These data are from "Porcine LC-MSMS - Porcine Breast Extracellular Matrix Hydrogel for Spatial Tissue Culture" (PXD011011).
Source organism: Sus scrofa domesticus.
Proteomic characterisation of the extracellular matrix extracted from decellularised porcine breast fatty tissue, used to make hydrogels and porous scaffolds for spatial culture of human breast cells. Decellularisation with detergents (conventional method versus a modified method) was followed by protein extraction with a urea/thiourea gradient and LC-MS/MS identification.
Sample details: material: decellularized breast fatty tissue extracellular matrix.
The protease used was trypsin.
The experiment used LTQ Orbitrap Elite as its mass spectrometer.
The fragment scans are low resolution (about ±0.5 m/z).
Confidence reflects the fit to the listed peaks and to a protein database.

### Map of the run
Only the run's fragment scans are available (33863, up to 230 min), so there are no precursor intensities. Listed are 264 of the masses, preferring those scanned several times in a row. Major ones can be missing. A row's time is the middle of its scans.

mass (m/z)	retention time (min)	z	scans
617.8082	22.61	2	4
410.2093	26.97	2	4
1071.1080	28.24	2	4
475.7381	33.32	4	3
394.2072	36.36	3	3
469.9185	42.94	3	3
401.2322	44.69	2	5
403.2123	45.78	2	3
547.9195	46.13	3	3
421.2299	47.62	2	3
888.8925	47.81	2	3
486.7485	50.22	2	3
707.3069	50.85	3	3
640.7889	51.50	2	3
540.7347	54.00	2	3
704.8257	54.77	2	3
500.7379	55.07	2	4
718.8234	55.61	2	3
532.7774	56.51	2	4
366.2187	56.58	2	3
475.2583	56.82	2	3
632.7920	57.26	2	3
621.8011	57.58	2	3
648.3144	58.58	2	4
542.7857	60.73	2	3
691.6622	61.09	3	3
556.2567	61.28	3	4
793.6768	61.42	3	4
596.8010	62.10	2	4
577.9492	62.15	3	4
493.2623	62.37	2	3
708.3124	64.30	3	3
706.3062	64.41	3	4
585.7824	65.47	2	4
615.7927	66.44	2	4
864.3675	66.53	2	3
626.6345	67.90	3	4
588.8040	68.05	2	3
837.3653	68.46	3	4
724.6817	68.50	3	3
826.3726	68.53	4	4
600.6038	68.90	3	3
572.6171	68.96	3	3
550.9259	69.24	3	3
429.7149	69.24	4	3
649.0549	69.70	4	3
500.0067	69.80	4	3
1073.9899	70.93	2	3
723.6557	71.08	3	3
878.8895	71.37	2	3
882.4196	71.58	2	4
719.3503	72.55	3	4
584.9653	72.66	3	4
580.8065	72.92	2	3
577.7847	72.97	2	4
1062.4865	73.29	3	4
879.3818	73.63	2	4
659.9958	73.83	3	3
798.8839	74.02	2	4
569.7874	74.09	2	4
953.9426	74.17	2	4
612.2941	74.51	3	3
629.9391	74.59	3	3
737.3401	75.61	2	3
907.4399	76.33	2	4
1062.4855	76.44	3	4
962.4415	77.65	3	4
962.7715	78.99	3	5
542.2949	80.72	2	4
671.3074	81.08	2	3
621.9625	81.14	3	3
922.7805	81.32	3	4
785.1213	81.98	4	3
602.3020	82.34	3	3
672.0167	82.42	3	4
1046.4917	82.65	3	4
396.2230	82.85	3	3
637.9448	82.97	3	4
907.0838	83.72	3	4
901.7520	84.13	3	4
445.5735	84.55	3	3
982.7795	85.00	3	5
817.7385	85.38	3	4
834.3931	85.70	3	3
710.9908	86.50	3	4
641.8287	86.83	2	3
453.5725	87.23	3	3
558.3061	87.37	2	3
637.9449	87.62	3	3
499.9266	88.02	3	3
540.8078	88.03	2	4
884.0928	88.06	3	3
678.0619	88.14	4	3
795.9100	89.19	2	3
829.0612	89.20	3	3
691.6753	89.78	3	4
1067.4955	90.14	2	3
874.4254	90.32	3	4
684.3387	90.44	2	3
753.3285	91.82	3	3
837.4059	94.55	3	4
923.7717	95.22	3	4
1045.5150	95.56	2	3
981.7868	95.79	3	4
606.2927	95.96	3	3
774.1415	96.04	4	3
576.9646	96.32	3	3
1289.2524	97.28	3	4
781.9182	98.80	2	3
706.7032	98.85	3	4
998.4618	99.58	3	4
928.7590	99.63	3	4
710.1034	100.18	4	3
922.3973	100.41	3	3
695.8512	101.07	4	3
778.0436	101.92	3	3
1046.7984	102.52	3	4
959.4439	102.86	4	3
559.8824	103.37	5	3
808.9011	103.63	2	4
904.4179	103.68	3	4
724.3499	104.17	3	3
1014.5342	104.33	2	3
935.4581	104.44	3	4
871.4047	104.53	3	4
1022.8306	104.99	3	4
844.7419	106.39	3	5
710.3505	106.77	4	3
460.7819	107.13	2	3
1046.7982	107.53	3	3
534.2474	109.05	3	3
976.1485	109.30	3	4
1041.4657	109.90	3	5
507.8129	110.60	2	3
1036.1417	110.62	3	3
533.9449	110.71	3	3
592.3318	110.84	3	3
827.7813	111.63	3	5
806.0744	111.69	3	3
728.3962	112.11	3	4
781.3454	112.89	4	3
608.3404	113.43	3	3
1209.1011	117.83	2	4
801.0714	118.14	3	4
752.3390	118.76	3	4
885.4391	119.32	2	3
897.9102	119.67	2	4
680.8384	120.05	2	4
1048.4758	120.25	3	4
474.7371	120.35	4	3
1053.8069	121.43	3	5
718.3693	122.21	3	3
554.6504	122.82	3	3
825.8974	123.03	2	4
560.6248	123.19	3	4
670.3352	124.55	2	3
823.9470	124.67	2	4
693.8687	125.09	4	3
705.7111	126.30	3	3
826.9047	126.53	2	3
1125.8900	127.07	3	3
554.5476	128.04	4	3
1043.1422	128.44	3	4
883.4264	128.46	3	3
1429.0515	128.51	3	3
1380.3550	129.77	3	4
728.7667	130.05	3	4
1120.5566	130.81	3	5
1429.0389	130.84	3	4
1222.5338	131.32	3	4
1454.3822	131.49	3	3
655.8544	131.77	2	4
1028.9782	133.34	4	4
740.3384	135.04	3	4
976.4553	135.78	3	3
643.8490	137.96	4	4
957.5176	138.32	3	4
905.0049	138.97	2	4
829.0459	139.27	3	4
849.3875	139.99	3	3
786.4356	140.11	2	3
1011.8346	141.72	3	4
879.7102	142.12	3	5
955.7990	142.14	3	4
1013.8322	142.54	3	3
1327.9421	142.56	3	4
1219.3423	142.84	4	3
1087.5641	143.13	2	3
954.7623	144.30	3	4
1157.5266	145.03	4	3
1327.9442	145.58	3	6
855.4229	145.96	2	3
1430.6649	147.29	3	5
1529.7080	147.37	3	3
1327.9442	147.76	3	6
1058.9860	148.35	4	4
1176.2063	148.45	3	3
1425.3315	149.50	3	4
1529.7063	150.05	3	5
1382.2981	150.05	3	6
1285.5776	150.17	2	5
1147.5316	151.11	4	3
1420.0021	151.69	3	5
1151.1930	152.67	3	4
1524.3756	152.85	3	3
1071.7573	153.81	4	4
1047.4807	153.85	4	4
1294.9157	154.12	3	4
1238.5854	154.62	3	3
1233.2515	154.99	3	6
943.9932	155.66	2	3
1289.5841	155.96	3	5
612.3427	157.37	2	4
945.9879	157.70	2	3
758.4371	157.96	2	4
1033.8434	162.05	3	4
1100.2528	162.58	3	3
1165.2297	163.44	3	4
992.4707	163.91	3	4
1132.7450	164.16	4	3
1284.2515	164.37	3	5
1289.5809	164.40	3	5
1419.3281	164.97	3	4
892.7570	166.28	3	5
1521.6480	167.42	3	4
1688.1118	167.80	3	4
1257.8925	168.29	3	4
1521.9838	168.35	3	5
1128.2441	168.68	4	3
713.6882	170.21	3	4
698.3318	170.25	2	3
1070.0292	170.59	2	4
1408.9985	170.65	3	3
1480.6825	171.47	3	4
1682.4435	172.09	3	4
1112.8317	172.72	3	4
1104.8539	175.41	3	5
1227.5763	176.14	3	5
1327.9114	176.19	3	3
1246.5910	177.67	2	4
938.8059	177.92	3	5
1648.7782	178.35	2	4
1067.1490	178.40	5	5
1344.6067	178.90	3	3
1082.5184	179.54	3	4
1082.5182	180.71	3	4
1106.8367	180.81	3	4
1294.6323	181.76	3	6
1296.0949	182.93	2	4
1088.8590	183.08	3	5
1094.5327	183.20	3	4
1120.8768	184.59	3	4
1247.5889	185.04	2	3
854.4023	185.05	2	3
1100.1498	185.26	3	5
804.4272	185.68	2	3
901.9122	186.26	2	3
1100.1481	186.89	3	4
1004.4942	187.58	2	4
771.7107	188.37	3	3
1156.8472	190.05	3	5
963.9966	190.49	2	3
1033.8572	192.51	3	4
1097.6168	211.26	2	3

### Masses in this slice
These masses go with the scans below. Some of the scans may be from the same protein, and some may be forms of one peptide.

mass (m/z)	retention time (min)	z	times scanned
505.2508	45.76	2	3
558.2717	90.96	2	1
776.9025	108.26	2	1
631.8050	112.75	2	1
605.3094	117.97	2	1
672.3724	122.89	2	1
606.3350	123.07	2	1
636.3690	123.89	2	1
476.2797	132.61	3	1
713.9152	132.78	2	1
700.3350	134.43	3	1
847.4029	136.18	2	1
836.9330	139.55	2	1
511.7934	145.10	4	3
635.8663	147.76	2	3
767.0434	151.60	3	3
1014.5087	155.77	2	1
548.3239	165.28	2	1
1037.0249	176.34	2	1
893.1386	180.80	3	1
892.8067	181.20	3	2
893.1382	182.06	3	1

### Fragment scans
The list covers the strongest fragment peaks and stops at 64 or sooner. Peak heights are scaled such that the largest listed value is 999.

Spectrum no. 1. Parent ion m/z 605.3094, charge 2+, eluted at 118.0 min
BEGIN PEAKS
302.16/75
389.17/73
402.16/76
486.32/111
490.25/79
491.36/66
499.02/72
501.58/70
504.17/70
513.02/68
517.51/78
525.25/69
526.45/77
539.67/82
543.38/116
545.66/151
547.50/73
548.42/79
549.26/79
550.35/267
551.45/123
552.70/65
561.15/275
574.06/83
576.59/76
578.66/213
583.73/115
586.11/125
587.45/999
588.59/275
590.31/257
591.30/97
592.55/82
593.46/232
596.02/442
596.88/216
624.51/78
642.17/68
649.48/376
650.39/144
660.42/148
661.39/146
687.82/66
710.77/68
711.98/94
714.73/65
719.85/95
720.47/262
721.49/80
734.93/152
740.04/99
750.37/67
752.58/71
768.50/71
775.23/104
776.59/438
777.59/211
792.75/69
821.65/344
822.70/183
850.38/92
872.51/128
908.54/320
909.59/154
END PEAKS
Likeliest peptide: SDVSTAVDLFR
Confidence in the match: firm, 99%
Fragment matches: 302.16: b3, 389.17: b4, 490.25: b5, 543.38: b6-H2O, 550.35: y4, 551.45: y4+i, 596.02: p-H2O²⁺, 649.48: y5, 650.39: y5+i, 660.42: b7, 720.47: y6, 721.49: y6+i, 821.65: y7, 822.70: y7+i, 908.54: y8, 909.59: y8+i

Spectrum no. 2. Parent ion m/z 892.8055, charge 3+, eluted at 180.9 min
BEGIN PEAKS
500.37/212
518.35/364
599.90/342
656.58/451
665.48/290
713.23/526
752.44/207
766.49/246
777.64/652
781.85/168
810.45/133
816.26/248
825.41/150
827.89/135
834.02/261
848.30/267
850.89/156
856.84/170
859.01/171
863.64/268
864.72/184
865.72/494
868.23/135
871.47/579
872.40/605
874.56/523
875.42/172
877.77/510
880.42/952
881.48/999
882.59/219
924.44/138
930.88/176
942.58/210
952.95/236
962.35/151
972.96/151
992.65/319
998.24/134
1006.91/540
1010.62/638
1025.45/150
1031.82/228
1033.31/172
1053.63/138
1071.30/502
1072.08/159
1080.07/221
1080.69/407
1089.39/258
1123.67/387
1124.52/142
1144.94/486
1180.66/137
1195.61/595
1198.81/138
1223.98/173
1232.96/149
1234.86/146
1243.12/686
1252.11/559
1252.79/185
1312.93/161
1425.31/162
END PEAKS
Likeliest peptide: VISTVTNNIQQIIEIEDTFETLR
Confidence in the match: firm, 99%
Fragment matches: 500.37: b5, 518.35: y4, 599.90: b11²⁺, 656.58: b12²⁺, 665.48: y5, 713.23: b13²⁺, 766.49: y6, 777.64: b14²⁺, 834.02: b15²⁺, 868.23: y14²⁺, 881.48: y7, 882.59: y7+i, 924.44: y15²⁺ or b9-H2O, 942.58: b9, 1006.91: b18²⁺, 1010.62: y8, 1053.63: b10-NH3, 1071.30: b19-H2O²⁺, 1080.07: b19²⁺ or y18-H2O²⁺, 1089.39: y18²⁺, 1123.67: y9, 1124.52: y9+i, 1144.94: b20²⁺, 1195.61: b21²⁺, 1198.81: b11, 1232.96: y21²⁺, 1252.11: b22²⁺, 1252.79: y10

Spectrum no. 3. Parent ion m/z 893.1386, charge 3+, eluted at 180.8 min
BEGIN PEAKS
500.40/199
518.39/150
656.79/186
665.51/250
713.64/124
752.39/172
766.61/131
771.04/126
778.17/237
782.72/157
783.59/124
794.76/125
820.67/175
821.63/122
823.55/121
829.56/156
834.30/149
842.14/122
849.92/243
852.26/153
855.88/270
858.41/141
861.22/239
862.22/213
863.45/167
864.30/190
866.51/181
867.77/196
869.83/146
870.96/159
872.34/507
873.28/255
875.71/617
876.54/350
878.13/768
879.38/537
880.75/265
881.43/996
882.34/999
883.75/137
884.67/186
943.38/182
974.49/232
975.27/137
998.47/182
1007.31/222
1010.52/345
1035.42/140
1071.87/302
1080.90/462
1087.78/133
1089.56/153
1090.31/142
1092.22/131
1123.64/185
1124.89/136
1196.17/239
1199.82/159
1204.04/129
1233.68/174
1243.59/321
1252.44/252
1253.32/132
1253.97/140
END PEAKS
Likeliest peptide: VISTVTN(+0.98)NIQQIIEIEDTFETLR
Confidence in the match: tentative, 40%
Not ruled out: VISTVTNN(+0.98)IQQIIEIEDTFETLR, speculative, 30%; VISTVTNNIQ(+0.98)QIIEIEDTFETLR, speculative, 15%; VISTVTNNIQQ(+0.98)IIEIEDTFETLR, speculative, 5%
Fragment matches (first sequence): 500.40: b5, 518.39: y4, 665.51: y5, 713.64: b13²⁺, 766.61: y6, 778.17: b14²⁺, 881.43: y7, 1007.31: b18²⁺, 1010.52: y8, 1071.87: b19-H2O²⁺ or b10, 1080.90: b19²⁺, 1089.56: y18²⁺, 1123.64: y9, 1199.82: b11, 1252.44: b22²⁺ or y10

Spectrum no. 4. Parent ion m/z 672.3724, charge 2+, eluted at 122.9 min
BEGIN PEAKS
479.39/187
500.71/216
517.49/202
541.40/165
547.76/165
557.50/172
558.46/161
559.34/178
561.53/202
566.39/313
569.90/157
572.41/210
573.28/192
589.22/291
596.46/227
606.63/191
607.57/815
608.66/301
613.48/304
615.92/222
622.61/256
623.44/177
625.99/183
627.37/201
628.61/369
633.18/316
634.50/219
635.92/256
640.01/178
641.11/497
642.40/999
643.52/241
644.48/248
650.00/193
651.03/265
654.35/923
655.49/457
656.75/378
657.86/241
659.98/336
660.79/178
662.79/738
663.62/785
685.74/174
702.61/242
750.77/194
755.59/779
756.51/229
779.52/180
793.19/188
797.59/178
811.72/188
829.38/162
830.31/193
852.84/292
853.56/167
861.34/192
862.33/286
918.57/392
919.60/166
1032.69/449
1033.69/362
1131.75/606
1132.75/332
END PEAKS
Likeliest peptide: VLVNYIYFNAK
Confidence in the match: firm, 99%
Fragment matches: 479.39: y4, 566.39: y9²⁺, 572.41: b5-NH3, 642.40: y5, 643.52: y5+i, 663.62: p-H2O²⁺, 702.61: b6, 755.59: y6, 756.51: y6+i, 918.57: y7, 919.60: y7+i, 1032.69: y8, 1033.69: y8+i, 1131.75: y9, 1132.75: y9+i

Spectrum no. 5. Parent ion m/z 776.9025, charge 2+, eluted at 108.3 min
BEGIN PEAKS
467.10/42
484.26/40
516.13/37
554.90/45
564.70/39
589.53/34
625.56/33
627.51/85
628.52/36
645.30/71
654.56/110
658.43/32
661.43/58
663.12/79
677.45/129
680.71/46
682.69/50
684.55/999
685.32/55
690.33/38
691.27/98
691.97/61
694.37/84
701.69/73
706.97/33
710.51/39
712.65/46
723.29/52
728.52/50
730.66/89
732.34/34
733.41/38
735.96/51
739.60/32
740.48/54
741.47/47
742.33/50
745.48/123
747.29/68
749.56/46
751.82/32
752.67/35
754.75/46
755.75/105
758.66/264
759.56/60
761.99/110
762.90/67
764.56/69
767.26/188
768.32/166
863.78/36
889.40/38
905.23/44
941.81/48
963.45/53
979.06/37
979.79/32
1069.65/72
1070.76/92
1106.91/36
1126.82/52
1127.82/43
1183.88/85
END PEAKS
Likeliest peptide: ANP(+15.99)AGGPLEDVVIER
Confidence in the match: fair, 75%
Fragment matches: 484.26: b6, 677.45: b8-NH3, 684.55: y13²⁺, 694.37: b8, 730.66: y6, 1069.65: y9, 1126.82: y10, 1127.82: y10+i, 1183.88: y11

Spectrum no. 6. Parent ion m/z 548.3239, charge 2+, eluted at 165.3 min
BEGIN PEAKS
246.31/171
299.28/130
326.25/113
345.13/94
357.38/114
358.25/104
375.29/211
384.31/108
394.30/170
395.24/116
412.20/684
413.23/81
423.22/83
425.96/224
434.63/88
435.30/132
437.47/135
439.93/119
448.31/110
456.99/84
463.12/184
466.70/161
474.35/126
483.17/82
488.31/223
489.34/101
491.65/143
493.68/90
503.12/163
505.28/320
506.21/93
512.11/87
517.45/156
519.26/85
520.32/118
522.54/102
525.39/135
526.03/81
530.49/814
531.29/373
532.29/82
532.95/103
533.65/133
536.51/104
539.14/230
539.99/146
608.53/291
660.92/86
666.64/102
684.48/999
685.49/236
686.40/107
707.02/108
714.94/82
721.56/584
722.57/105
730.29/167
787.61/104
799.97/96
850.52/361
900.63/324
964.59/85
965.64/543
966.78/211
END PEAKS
Likeliest peptide: QGLLPVLENL
Confidence in the match: firm, 99%
Fragment matches: 246.31: y2, 299.28: b3, 375.29: y3, 384.31: a4, 394.30: b4-H2O, 412.20: b4, 413.23: b4+i, 488.31: y4, 608.53: b6, 684.48: y6, 685.49: y6+i, 721.56: b7, 722.57: b7+i, 850.52: b8, 964.59: b9

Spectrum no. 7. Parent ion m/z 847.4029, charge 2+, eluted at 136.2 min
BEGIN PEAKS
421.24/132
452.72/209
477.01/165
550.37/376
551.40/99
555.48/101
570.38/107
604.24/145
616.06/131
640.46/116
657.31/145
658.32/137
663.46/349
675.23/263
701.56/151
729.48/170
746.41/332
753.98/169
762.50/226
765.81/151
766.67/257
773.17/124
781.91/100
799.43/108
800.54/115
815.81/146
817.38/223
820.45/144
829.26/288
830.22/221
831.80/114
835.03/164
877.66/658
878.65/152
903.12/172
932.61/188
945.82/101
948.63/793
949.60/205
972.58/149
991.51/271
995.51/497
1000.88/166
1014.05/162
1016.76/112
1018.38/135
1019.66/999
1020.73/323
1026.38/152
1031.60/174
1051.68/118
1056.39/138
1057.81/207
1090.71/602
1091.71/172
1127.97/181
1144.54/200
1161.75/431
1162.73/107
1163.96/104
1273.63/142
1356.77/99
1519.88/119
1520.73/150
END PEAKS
Likeliest peptide: SDSNEAAAADVLEFVR
Confidence in the match: firm, 99%
Fragment matches: 421.24: y3, 550.37: y4, 551.40: y4+i, 604.24: b6, 657.31: b7-H2O, 663.46: y5, 675.23: b7, 746.41: b8, 762.50: y6, 799.43: b9-H2O, 817.38: b9, 877.66: y7, 878.65: y7+i, 948.63: y8, 949.60: y8+i, 1019.66: y9, 1020.73: y9+i, 1031.60: b11, 1090.71: y10, 1091.71: y10+i, 1144.54: b12, 1161.75: y11, 1162.73: y11+i, 1273.63: b13, 1519.88: b15

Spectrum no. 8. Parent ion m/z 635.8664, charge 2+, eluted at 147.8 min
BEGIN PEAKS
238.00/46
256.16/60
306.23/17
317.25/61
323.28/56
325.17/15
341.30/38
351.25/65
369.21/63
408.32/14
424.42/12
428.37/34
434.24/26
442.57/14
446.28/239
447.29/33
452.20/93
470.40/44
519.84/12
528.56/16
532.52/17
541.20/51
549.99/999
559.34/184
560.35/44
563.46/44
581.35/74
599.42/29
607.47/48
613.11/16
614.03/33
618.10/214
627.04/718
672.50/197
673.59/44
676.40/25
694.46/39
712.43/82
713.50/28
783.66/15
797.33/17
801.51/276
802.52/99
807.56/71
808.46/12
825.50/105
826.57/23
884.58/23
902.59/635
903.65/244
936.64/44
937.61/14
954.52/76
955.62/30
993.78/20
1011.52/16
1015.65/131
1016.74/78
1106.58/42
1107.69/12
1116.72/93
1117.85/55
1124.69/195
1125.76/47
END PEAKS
Likeliest peptide: GPTLTELLEGLK
Confidence in the match: firm, 99%
Fragment matches: 256.16: b3, 317.25: y3, 341.30: a4, 351.25: b4-H2O, 369.21: b4, 428.37: y4-H2O, 446.28: y4, 447.29: y4+i, 452.20: b5-H2O, 470.40: b5, 549.99: y10-H2O²⁺, 559.34: y5, 560.35: y5+i, 581.35: b6-H2O, 599.42: b6, 607.47: y11²⁺, 627.04: p-H2O²⁺, 672.50: y6, 673.59: y6+i, 694.46: b7-H2O, 712.43: b7, 713.50: b7+i, 801.51: y7, 802.52: y7+i, 807.56: b8-H2O, 808.46: b8-H2O+i, 825.50: b8, 826.57: b8+i, 884.58: y8-H2O, 902.59: y8, 903.65: y8+i, 936.64: b9-H2O, 937.61: b9-H2O+i, 954.52: b9, 955.62: b9+i, 1011.52: b10, 1015.65: y9, 1016.74: y9+i, 1106.58: b11-H2O, 1107.69: b11-H2O+i, 1116.72: y10, 1117.85: y10+i, 1124.69: b11, 1125.76: b11+i

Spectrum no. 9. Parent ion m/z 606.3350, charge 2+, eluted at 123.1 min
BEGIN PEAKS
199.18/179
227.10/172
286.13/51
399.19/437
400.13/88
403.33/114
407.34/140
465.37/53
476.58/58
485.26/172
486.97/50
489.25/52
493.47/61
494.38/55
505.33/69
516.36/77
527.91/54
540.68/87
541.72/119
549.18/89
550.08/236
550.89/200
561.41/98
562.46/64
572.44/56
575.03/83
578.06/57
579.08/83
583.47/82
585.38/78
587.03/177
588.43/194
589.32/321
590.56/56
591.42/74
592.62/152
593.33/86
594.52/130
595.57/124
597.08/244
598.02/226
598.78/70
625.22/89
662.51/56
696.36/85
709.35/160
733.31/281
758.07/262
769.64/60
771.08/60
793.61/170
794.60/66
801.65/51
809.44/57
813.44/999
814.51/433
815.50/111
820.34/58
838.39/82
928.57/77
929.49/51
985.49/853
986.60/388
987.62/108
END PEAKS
Likeliest peptide: ILGDPEALRDL
Confidence in the match: firm, 99%
Fragment matches: 199.18: a2, 227.10: b2, 399.19: b4, 400.13: b4+i, 403.33: y3, 407.34: y7²⁺, 493.47: y9²⁺, 516.36: y4, 625.22: b6, 696.36: b7, 809.44: b8, 813.44: y7, 814.51: y7+i, 928.57: y8, 929.49: y8+i, 985.49: y9, 986.60: y9+i

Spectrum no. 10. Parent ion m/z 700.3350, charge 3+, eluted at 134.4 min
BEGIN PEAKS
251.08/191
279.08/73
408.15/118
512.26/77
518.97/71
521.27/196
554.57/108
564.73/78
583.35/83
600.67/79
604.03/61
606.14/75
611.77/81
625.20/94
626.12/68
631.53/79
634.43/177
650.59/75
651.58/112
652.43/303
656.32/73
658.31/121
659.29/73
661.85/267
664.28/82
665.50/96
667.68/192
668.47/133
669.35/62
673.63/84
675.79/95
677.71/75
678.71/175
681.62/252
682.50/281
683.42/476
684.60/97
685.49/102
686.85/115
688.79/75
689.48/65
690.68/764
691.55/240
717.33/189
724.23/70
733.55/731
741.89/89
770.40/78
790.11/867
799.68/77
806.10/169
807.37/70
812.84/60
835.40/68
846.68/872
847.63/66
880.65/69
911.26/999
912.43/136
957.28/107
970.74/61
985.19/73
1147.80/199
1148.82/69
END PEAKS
Likeliest peptide: DYELIDQDARDLYDAGVK
Confidence in the match: firm, 99%
Fragment matches: 251.08: a2, 279.08: b2, 408.15: b3, 518.97: y9²⁺, 521.27: b4, 554.57: y10²⁺, 611.77: y11²⁺, 634.43: b5, 652.43: y6, 675.79: y12²⁺, 733.55: y13²⁺, 790.11: y14²⁺, 806.10: b13²⁺, 846.68: y15²⁺, 880.65: y8, 911.26: y16²⁺

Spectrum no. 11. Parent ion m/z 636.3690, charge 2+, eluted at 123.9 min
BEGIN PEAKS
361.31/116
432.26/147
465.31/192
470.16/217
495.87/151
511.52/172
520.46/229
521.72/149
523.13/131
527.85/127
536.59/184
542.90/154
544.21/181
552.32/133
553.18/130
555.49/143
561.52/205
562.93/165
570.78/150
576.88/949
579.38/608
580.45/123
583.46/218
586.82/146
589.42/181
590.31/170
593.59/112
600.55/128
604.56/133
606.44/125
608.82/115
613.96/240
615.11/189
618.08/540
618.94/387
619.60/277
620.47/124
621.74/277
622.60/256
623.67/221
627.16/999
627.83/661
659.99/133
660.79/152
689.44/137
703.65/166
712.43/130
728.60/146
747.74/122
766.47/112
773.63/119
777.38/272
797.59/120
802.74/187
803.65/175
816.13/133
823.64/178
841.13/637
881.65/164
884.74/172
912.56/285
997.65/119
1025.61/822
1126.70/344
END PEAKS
Likeliest peptide: none found

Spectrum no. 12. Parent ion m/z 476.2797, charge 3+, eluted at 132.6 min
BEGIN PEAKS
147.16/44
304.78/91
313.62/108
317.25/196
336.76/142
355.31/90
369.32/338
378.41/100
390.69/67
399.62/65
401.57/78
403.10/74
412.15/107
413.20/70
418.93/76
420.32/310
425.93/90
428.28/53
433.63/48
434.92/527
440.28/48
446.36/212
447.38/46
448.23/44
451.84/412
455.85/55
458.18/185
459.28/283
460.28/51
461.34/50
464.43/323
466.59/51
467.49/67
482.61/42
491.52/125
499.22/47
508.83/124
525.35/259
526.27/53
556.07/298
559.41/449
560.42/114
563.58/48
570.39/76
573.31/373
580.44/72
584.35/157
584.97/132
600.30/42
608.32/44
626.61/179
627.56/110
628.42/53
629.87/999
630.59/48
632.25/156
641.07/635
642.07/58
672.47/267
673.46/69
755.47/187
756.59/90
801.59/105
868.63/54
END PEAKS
Relative to scan 8, the neutral mass is about 156.10 Da heavier. Recurring here: that scan's y3, y4, y5, y6 and y7. Shifted by that mass: that scan's b3 to 412.15 (b4 here), b4 to 525.35 (b5 here), b6 to 755.47 (b7 here), b7 to 868.63 (b8 here).
Likeliest peptide: RGPTLTELLEGLK
Confidence in the match: firm, 99%
Fragment matches: 147.16: y1, 304.78: b6-H2O²⁺, 313.62: b6²⁺, 317.25: y3, 336.76: y6²⁺, 369.32: b7-H2O²⁺, 378.41: b7²⁺, 412.15: b4, 425.93: b8-H2O²⁺, 428.28: y4-H2O, 434.92: b8²⁺, 446.36: y4, 447.38: y4+i, 451.84: y8²⁺, 491.52: b9²⁺, 525.35: b5, 526.27: b5+i, 556.07: b10²⁺, 559.41: y5, 560.42: y5+i, 584.35: b11²⁺, 641.07: b12²⁺, 672.47: y6, 673.46: y6+i, 755.47: b7, 756.59: b7+i, 801.59: y7, 868.63: b8

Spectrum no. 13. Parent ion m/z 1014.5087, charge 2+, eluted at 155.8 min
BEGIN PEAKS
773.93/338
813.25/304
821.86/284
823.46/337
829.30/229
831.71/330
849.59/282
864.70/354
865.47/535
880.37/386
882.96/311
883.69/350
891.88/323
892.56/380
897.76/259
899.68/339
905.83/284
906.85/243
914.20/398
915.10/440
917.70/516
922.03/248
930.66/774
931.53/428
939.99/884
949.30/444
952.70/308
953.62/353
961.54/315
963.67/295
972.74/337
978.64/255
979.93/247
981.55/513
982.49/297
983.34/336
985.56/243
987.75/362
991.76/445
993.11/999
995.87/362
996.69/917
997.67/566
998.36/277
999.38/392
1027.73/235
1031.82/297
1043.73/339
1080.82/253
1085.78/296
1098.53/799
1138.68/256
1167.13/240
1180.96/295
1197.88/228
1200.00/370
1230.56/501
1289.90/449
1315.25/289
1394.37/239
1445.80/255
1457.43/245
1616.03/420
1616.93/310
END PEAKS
Likeliest peptide: TPVDPHAIVPSNTDFAFSL
Confidence in the match: firm, 99%
Fragment matches: 930.66: b9, 931.53: b9+i, 1027.73: b10, 1098.53: y10, 1197.88: y11, 1616.03: y15, 1616.93: y15+i

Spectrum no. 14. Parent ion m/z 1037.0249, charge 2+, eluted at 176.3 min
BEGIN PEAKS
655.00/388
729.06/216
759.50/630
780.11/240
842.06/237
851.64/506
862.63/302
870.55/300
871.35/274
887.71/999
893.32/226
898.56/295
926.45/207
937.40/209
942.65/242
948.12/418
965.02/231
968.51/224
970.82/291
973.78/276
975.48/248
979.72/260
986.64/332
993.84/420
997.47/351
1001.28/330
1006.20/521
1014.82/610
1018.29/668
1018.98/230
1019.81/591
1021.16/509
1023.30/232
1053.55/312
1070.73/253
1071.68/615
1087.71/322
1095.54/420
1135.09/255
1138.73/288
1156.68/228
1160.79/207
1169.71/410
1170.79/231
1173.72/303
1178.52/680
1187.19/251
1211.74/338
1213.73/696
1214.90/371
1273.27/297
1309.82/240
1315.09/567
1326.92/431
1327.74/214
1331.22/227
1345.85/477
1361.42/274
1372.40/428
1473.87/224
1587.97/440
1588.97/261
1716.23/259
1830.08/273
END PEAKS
Likeliest peptide: GDLENAFLNLVQC(+57.02)IQNKP
Confidence in the match: firm, 99%
Fragment matches: 759.50: y6, 887.71: y7, 979.72: b17²⁺, 986.64: y8, 1070.73: b10-NH3, 1087.71: b10, 1213.73: y10, 1214.90: y10+i, 1309.82: y11-NH3, 1326.92: y11, 1327.74: y11+i, 1473.87: y12, 1587.97: b14, 1588.97: b14+i, 1716.23: b15, 1830.08: b16

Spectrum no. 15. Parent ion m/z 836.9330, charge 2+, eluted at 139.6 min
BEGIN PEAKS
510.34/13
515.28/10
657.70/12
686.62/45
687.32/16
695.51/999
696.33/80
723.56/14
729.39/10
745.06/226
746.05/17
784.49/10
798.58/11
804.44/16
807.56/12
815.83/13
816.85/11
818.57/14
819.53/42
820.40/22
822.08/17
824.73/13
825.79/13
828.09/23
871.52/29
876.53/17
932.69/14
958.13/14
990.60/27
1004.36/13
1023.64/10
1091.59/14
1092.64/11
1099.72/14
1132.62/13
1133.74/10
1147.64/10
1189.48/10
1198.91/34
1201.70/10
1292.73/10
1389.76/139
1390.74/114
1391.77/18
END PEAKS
Likeliest peptide: AIVPSNTDFAFSLYK
Confidence in the match: firm, 99%
Fragment matches: 686.62: y12-H2O²⁺, 695.51: y12²⁺, 745.06: y13²⁺, 828.09: p-H2O²⁺, 990.60: y8, 1389.76: y12, 1390.74: y12+i

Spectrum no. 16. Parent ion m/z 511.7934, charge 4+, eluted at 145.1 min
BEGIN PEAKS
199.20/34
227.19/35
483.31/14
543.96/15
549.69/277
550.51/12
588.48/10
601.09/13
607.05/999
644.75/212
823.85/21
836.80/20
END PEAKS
Likeliest peptide: ILGDPEALRDLLNNHILK
Confidence in the match: good, 90%
Fragment matches: 199.20: a2, 227.19: b2, 549.69: y14³⁺, 607.05: y16³⁺, 644.75: y17³⁺ or b12-H2O²⁺, 823.85: y14²⁺

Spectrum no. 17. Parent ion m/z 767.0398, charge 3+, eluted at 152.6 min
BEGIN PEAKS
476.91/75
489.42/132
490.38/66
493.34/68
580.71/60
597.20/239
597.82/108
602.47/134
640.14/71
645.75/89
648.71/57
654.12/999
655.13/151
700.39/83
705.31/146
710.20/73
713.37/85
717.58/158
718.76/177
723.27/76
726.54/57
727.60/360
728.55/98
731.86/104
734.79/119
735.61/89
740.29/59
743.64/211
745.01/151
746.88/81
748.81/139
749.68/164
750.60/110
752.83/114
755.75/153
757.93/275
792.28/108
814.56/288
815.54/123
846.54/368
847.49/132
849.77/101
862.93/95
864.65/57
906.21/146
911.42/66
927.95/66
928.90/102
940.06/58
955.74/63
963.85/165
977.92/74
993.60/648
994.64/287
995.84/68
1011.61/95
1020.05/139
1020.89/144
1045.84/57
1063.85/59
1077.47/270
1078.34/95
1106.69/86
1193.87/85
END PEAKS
Likeliest peptide: FVWHEDPPANLFEDLDLNK
Confidence in the match: firm, 99%
Fragment matches: 489.42: y4, 602.47: y5, 654.12: b11²⁺, 717.58: y6, 727.60: b12²⁺, 743.64: y13²⁺, 792.28: b13²⁺ or y14-H2O²⁺, 814.56: b6, 815.54: b6+i, 846.54: y7, 847.49: y7+i, 849.77: b14²⁺, 906.21: b15²⁺, 911.42: b7, 963.85: b16²⁺, 993.60: y8, 994.64: y8+i, 1020.05: b17²⁺, 1106.69: y9

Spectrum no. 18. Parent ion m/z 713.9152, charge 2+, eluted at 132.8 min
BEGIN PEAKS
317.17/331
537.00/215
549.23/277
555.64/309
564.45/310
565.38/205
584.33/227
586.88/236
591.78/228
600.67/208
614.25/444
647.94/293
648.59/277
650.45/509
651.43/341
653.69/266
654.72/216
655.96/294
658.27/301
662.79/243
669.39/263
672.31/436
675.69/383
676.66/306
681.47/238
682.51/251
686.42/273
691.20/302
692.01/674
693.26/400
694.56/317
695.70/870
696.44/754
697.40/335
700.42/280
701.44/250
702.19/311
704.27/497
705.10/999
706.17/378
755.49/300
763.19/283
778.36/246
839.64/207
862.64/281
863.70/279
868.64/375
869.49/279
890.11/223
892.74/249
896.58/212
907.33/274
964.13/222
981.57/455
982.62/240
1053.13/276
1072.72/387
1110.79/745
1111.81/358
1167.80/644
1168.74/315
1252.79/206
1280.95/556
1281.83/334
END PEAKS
Same neutral mass as scan 12, in a different charge state and at about the same time. The peaks in common include that scan's b7, b8, y3 and y6.
Likeliest peptide: RGPTLTELLEGLK
Confidence in the match: good, 95%
Fragment matches: 317.17: y3, 672.31: y6, 705.10: p-H2O²⁺, 755.49: b7, 868.64: b8, 981.57: b9, 982.62: b9+i, 1110.79: b10, 1111.81: b10+i, 1167.80: b11, 1168.74: b11+i, 1252.79: y12-H2O or a12, 1280.95: b12, 1281.83: b12+i

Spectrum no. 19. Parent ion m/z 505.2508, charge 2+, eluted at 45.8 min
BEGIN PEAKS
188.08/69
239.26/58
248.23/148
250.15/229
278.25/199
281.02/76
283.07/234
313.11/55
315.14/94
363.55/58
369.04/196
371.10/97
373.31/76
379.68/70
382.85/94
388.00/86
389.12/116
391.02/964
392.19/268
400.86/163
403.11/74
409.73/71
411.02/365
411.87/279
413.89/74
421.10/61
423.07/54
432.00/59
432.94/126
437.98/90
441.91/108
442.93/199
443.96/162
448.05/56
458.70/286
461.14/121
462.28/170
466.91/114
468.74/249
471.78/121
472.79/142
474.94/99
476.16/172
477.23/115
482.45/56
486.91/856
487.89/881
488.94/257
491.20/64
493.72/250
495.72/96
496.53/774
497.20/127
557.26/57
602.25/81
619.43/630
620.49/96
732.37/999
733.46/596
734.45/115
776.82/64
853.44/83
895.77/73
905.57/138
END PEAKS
Likeliest peptide: NYIQQDTK
Confidence in the match: firm, 99%
Fragment matches: 248.23: y2, 250.15: a2, 278.25: b2, 373.31: b3-H2O, 391.02: b3, 392.19: b3+i, 496.53: p-H2O²⁺, 619.43: y5, 620.49: y5+i, 732.37: y6, 733.46: y6+i

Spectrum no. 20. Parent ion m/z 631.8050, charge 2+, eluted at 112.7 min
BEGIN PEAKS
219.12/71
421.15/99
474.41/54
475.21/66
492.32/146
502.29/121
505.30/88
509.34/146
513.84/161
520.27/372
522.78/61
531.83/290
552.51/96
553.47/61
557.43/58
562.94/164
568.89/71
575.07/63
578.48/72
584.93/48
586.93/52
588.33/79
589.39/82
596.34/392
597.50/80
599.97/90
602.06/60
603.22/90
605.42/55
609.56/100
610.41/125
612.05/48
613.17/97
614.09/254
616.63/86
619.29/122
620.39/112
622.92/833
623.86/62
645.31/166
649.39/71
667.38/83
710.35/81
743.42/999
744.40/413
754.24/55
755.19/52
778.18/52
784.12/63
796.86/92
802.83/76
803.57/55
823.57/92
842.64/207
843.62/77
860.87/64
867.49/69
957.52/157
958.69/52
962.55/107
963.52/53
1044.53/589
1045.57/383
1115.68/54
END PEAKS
Likeliest peptide: FASDVFSTNFK
Confidence in the match: firm, 99%
Fragment matches: 219.12: b2, 421.15: b4, 492.32: y4-NH3 or a5, 502.29: b5-H2O, 509.34: y4, 513.84: y9-H2O²⁺, 520.27: b5, 522.78: y9²⁺, 596.34: y5, 597.50: y5+i, 622.92: p-H2O²⁺, 649.39: b6-H2O, 667.38: b6, 743.42: y6, 744.40: y6+i, 754.24: b7, 957.52: y8, 958.69: y8+i, 1044.53: y9, 1045.57: y9+i, 1115.68: y10

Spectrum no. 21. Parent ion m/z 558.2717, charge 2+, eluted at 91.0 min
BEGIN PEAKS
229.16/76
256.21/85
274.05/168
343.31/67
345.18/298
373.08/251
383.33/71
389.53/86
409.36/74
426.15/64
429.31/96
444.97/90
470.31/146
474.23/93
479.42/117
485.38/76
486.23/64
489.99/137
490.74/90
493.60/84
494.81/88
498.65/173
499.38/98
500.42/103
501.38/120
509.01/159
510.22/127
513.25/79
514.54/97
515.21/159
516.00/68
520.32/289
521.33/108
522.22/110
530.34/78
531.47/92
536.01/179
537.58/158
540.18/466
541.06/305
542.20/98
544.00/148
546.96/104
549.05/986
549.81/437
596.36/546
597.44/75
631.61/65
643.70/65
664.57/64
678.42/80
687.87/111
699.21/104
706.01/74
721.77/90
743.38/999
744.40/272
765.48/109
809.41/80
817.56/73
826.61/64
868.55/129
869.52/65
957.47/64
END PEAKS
Against scan 20, the neutral mass is about 147.07 Da lighter. Recurring here: scan 20's y4, y5, y6 and y8. Shifted by that mass: that scan's b4 to 274.05 (b3 here), b5 to 373.08 (b4 here), b6 to 520.32 (b5 here).
Likeliest peptide: ASDVFSTNFK
Confidence in the match: firm, 99%
Fragment matches: 256.21: b3-H2O, 274.05: b3, 345.18: a4, 373.08: b4, 479.42: y8²⁺, 509.01: y4, 520.32: b5, 521.33: b5+i, 549.05: p-H2O²⁺, 596.36: y5, 597.44: y5+i, 743.38: y6, 744.40: y6+i, 957.47: y8

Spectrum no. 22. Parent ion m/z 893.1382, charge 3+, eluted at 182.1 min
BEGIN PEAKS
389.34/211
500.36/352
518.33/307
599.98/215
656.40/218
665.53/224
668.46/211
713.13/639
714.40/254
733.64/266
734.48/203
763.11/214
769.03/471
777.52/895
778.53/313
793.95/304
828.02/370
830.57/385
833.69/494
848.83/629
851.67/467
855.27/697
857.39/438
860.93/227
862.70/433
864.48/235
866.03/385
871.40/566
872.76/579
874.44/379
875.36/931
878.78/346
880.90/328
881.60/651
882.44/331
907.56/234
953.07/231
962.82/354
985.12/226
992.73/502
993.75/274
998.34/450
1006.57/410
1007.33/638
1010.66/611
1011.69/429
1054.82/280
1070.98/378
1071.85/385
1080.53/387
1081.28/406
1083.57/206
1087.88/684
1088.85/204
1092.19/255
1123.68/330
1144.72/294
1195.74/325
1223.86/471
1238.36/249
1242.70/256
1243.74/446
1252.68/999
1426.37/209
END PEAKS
Likeliest peptide: VISTVTNNIQQIIEIEDTFETLR at M+1
Confidence in the match: good, 85%
Fragment matches: 389.34: y3, 500.36: b5, 518.33: y4, 599.98: b11²⁺, 656.40: b12²⁺, 665.53: y5, 713.13: b13²⁺, 777.52: b14²⁺, 864.48: y7-NH3, 881.60: y7, 882.44: y7+i, 1006.57: b18²⁺, 1010.66: y8, 1011.69: y8+i, 1080.53: b19²⁺, 1123.68: y9, 1144.72: b20²⁺, 1242.70: b22-H2O²⁺, 1252.68: y10

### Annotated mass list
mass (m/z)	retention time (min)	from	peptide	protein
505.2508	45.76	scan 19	NYIQQDTK	ANXA2
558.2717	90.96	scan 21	ASDVFSTNFK	Serpin A3-8 (A0A4X1SFV1)
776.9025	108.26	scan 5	ANP(+15.99)AGGPLEDVVIER (uncertain)	FKBP10, if the peptide is right
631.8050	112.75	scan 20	FASDVFSTNFK	Serpin A3-8 (A0A4X1SFV1)
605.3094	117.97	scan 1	SDVSTAVDLFR	TGFBI
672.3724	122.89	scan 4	VLVNYIYFNAK	Serpin A3-8 (A0A4X1SFV1)
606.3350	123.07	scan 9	ILGDPEALRDL	TGFBI
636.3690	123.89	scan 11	unlabelled	-
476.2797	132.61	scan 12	RGPTLTELLEGLK	Serpin A3-8 (A0A4X1SFV1)
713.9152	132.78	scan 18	RGPTLTELLEGLK	Serpin A3-8 (A0A4X1SFV1)
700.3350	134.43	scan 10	DYELIDQDARDLYDAGVK	ANXA2
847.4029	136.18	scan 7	SDSNEAAAADVLEFVR	COPB1
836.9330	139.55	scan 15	AIVPSNTDFAFSLYK	Serpin A3-8 (A0A4X1SFV1)
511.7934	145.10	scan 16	ILGDPEALRDLLNNHILK	TGFBI
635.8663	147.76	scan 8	GPTLTELLEGLK	Serpin A3-8 (A0A4X1SFV1)
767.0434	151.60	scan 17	FVWHEDPPANLFEDLDLNK	FKBP10
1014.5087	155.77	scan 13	TPVDPHAIVPSNTDFAFSL	Serpin A3-8 (A0A4X1SFV1)
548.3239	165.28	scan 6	QGLLPVLENL	APOA1
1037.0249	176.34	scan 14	GDLENAFLNLVQC(+57.02)IQNKP	ANXA2
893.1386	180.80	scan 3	VISTVTN(+0.98)NIQQIIEIEDTFETLR (site uncertain)	TGFBI
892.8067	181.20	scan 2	VISTVTNNIQQIIEIEDTFETLR	TGFBI
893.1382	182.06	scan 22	VISTVTNNIQQIIEIEDTFETLR at M+1	TGFBI

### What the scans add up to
- Scans 1, 2, 3, 9, 16 and 22: 4 peptides of Transforming growth factor-beta-induced protein ig-h3 (TGFBI, O11780). These scans cover residues 235-257, 296-313 and 386-396 of its 683 residues.
- Scans 4, 8, 12, 13, 15, 18, 20 and 21: 7 peptides of Serpin A3-8 (LOC396685, A0A4X1SFV1). These scans cover residues 45-65, 95-107, 164-174 and 209-219 of its 423 residues.
- Scans 10, 14 and 19: 3 peptides of Annexin A2 (ANXA2, P19620). These scans cover residues 187-204, 250-267 and 317-324 of its 339 residues.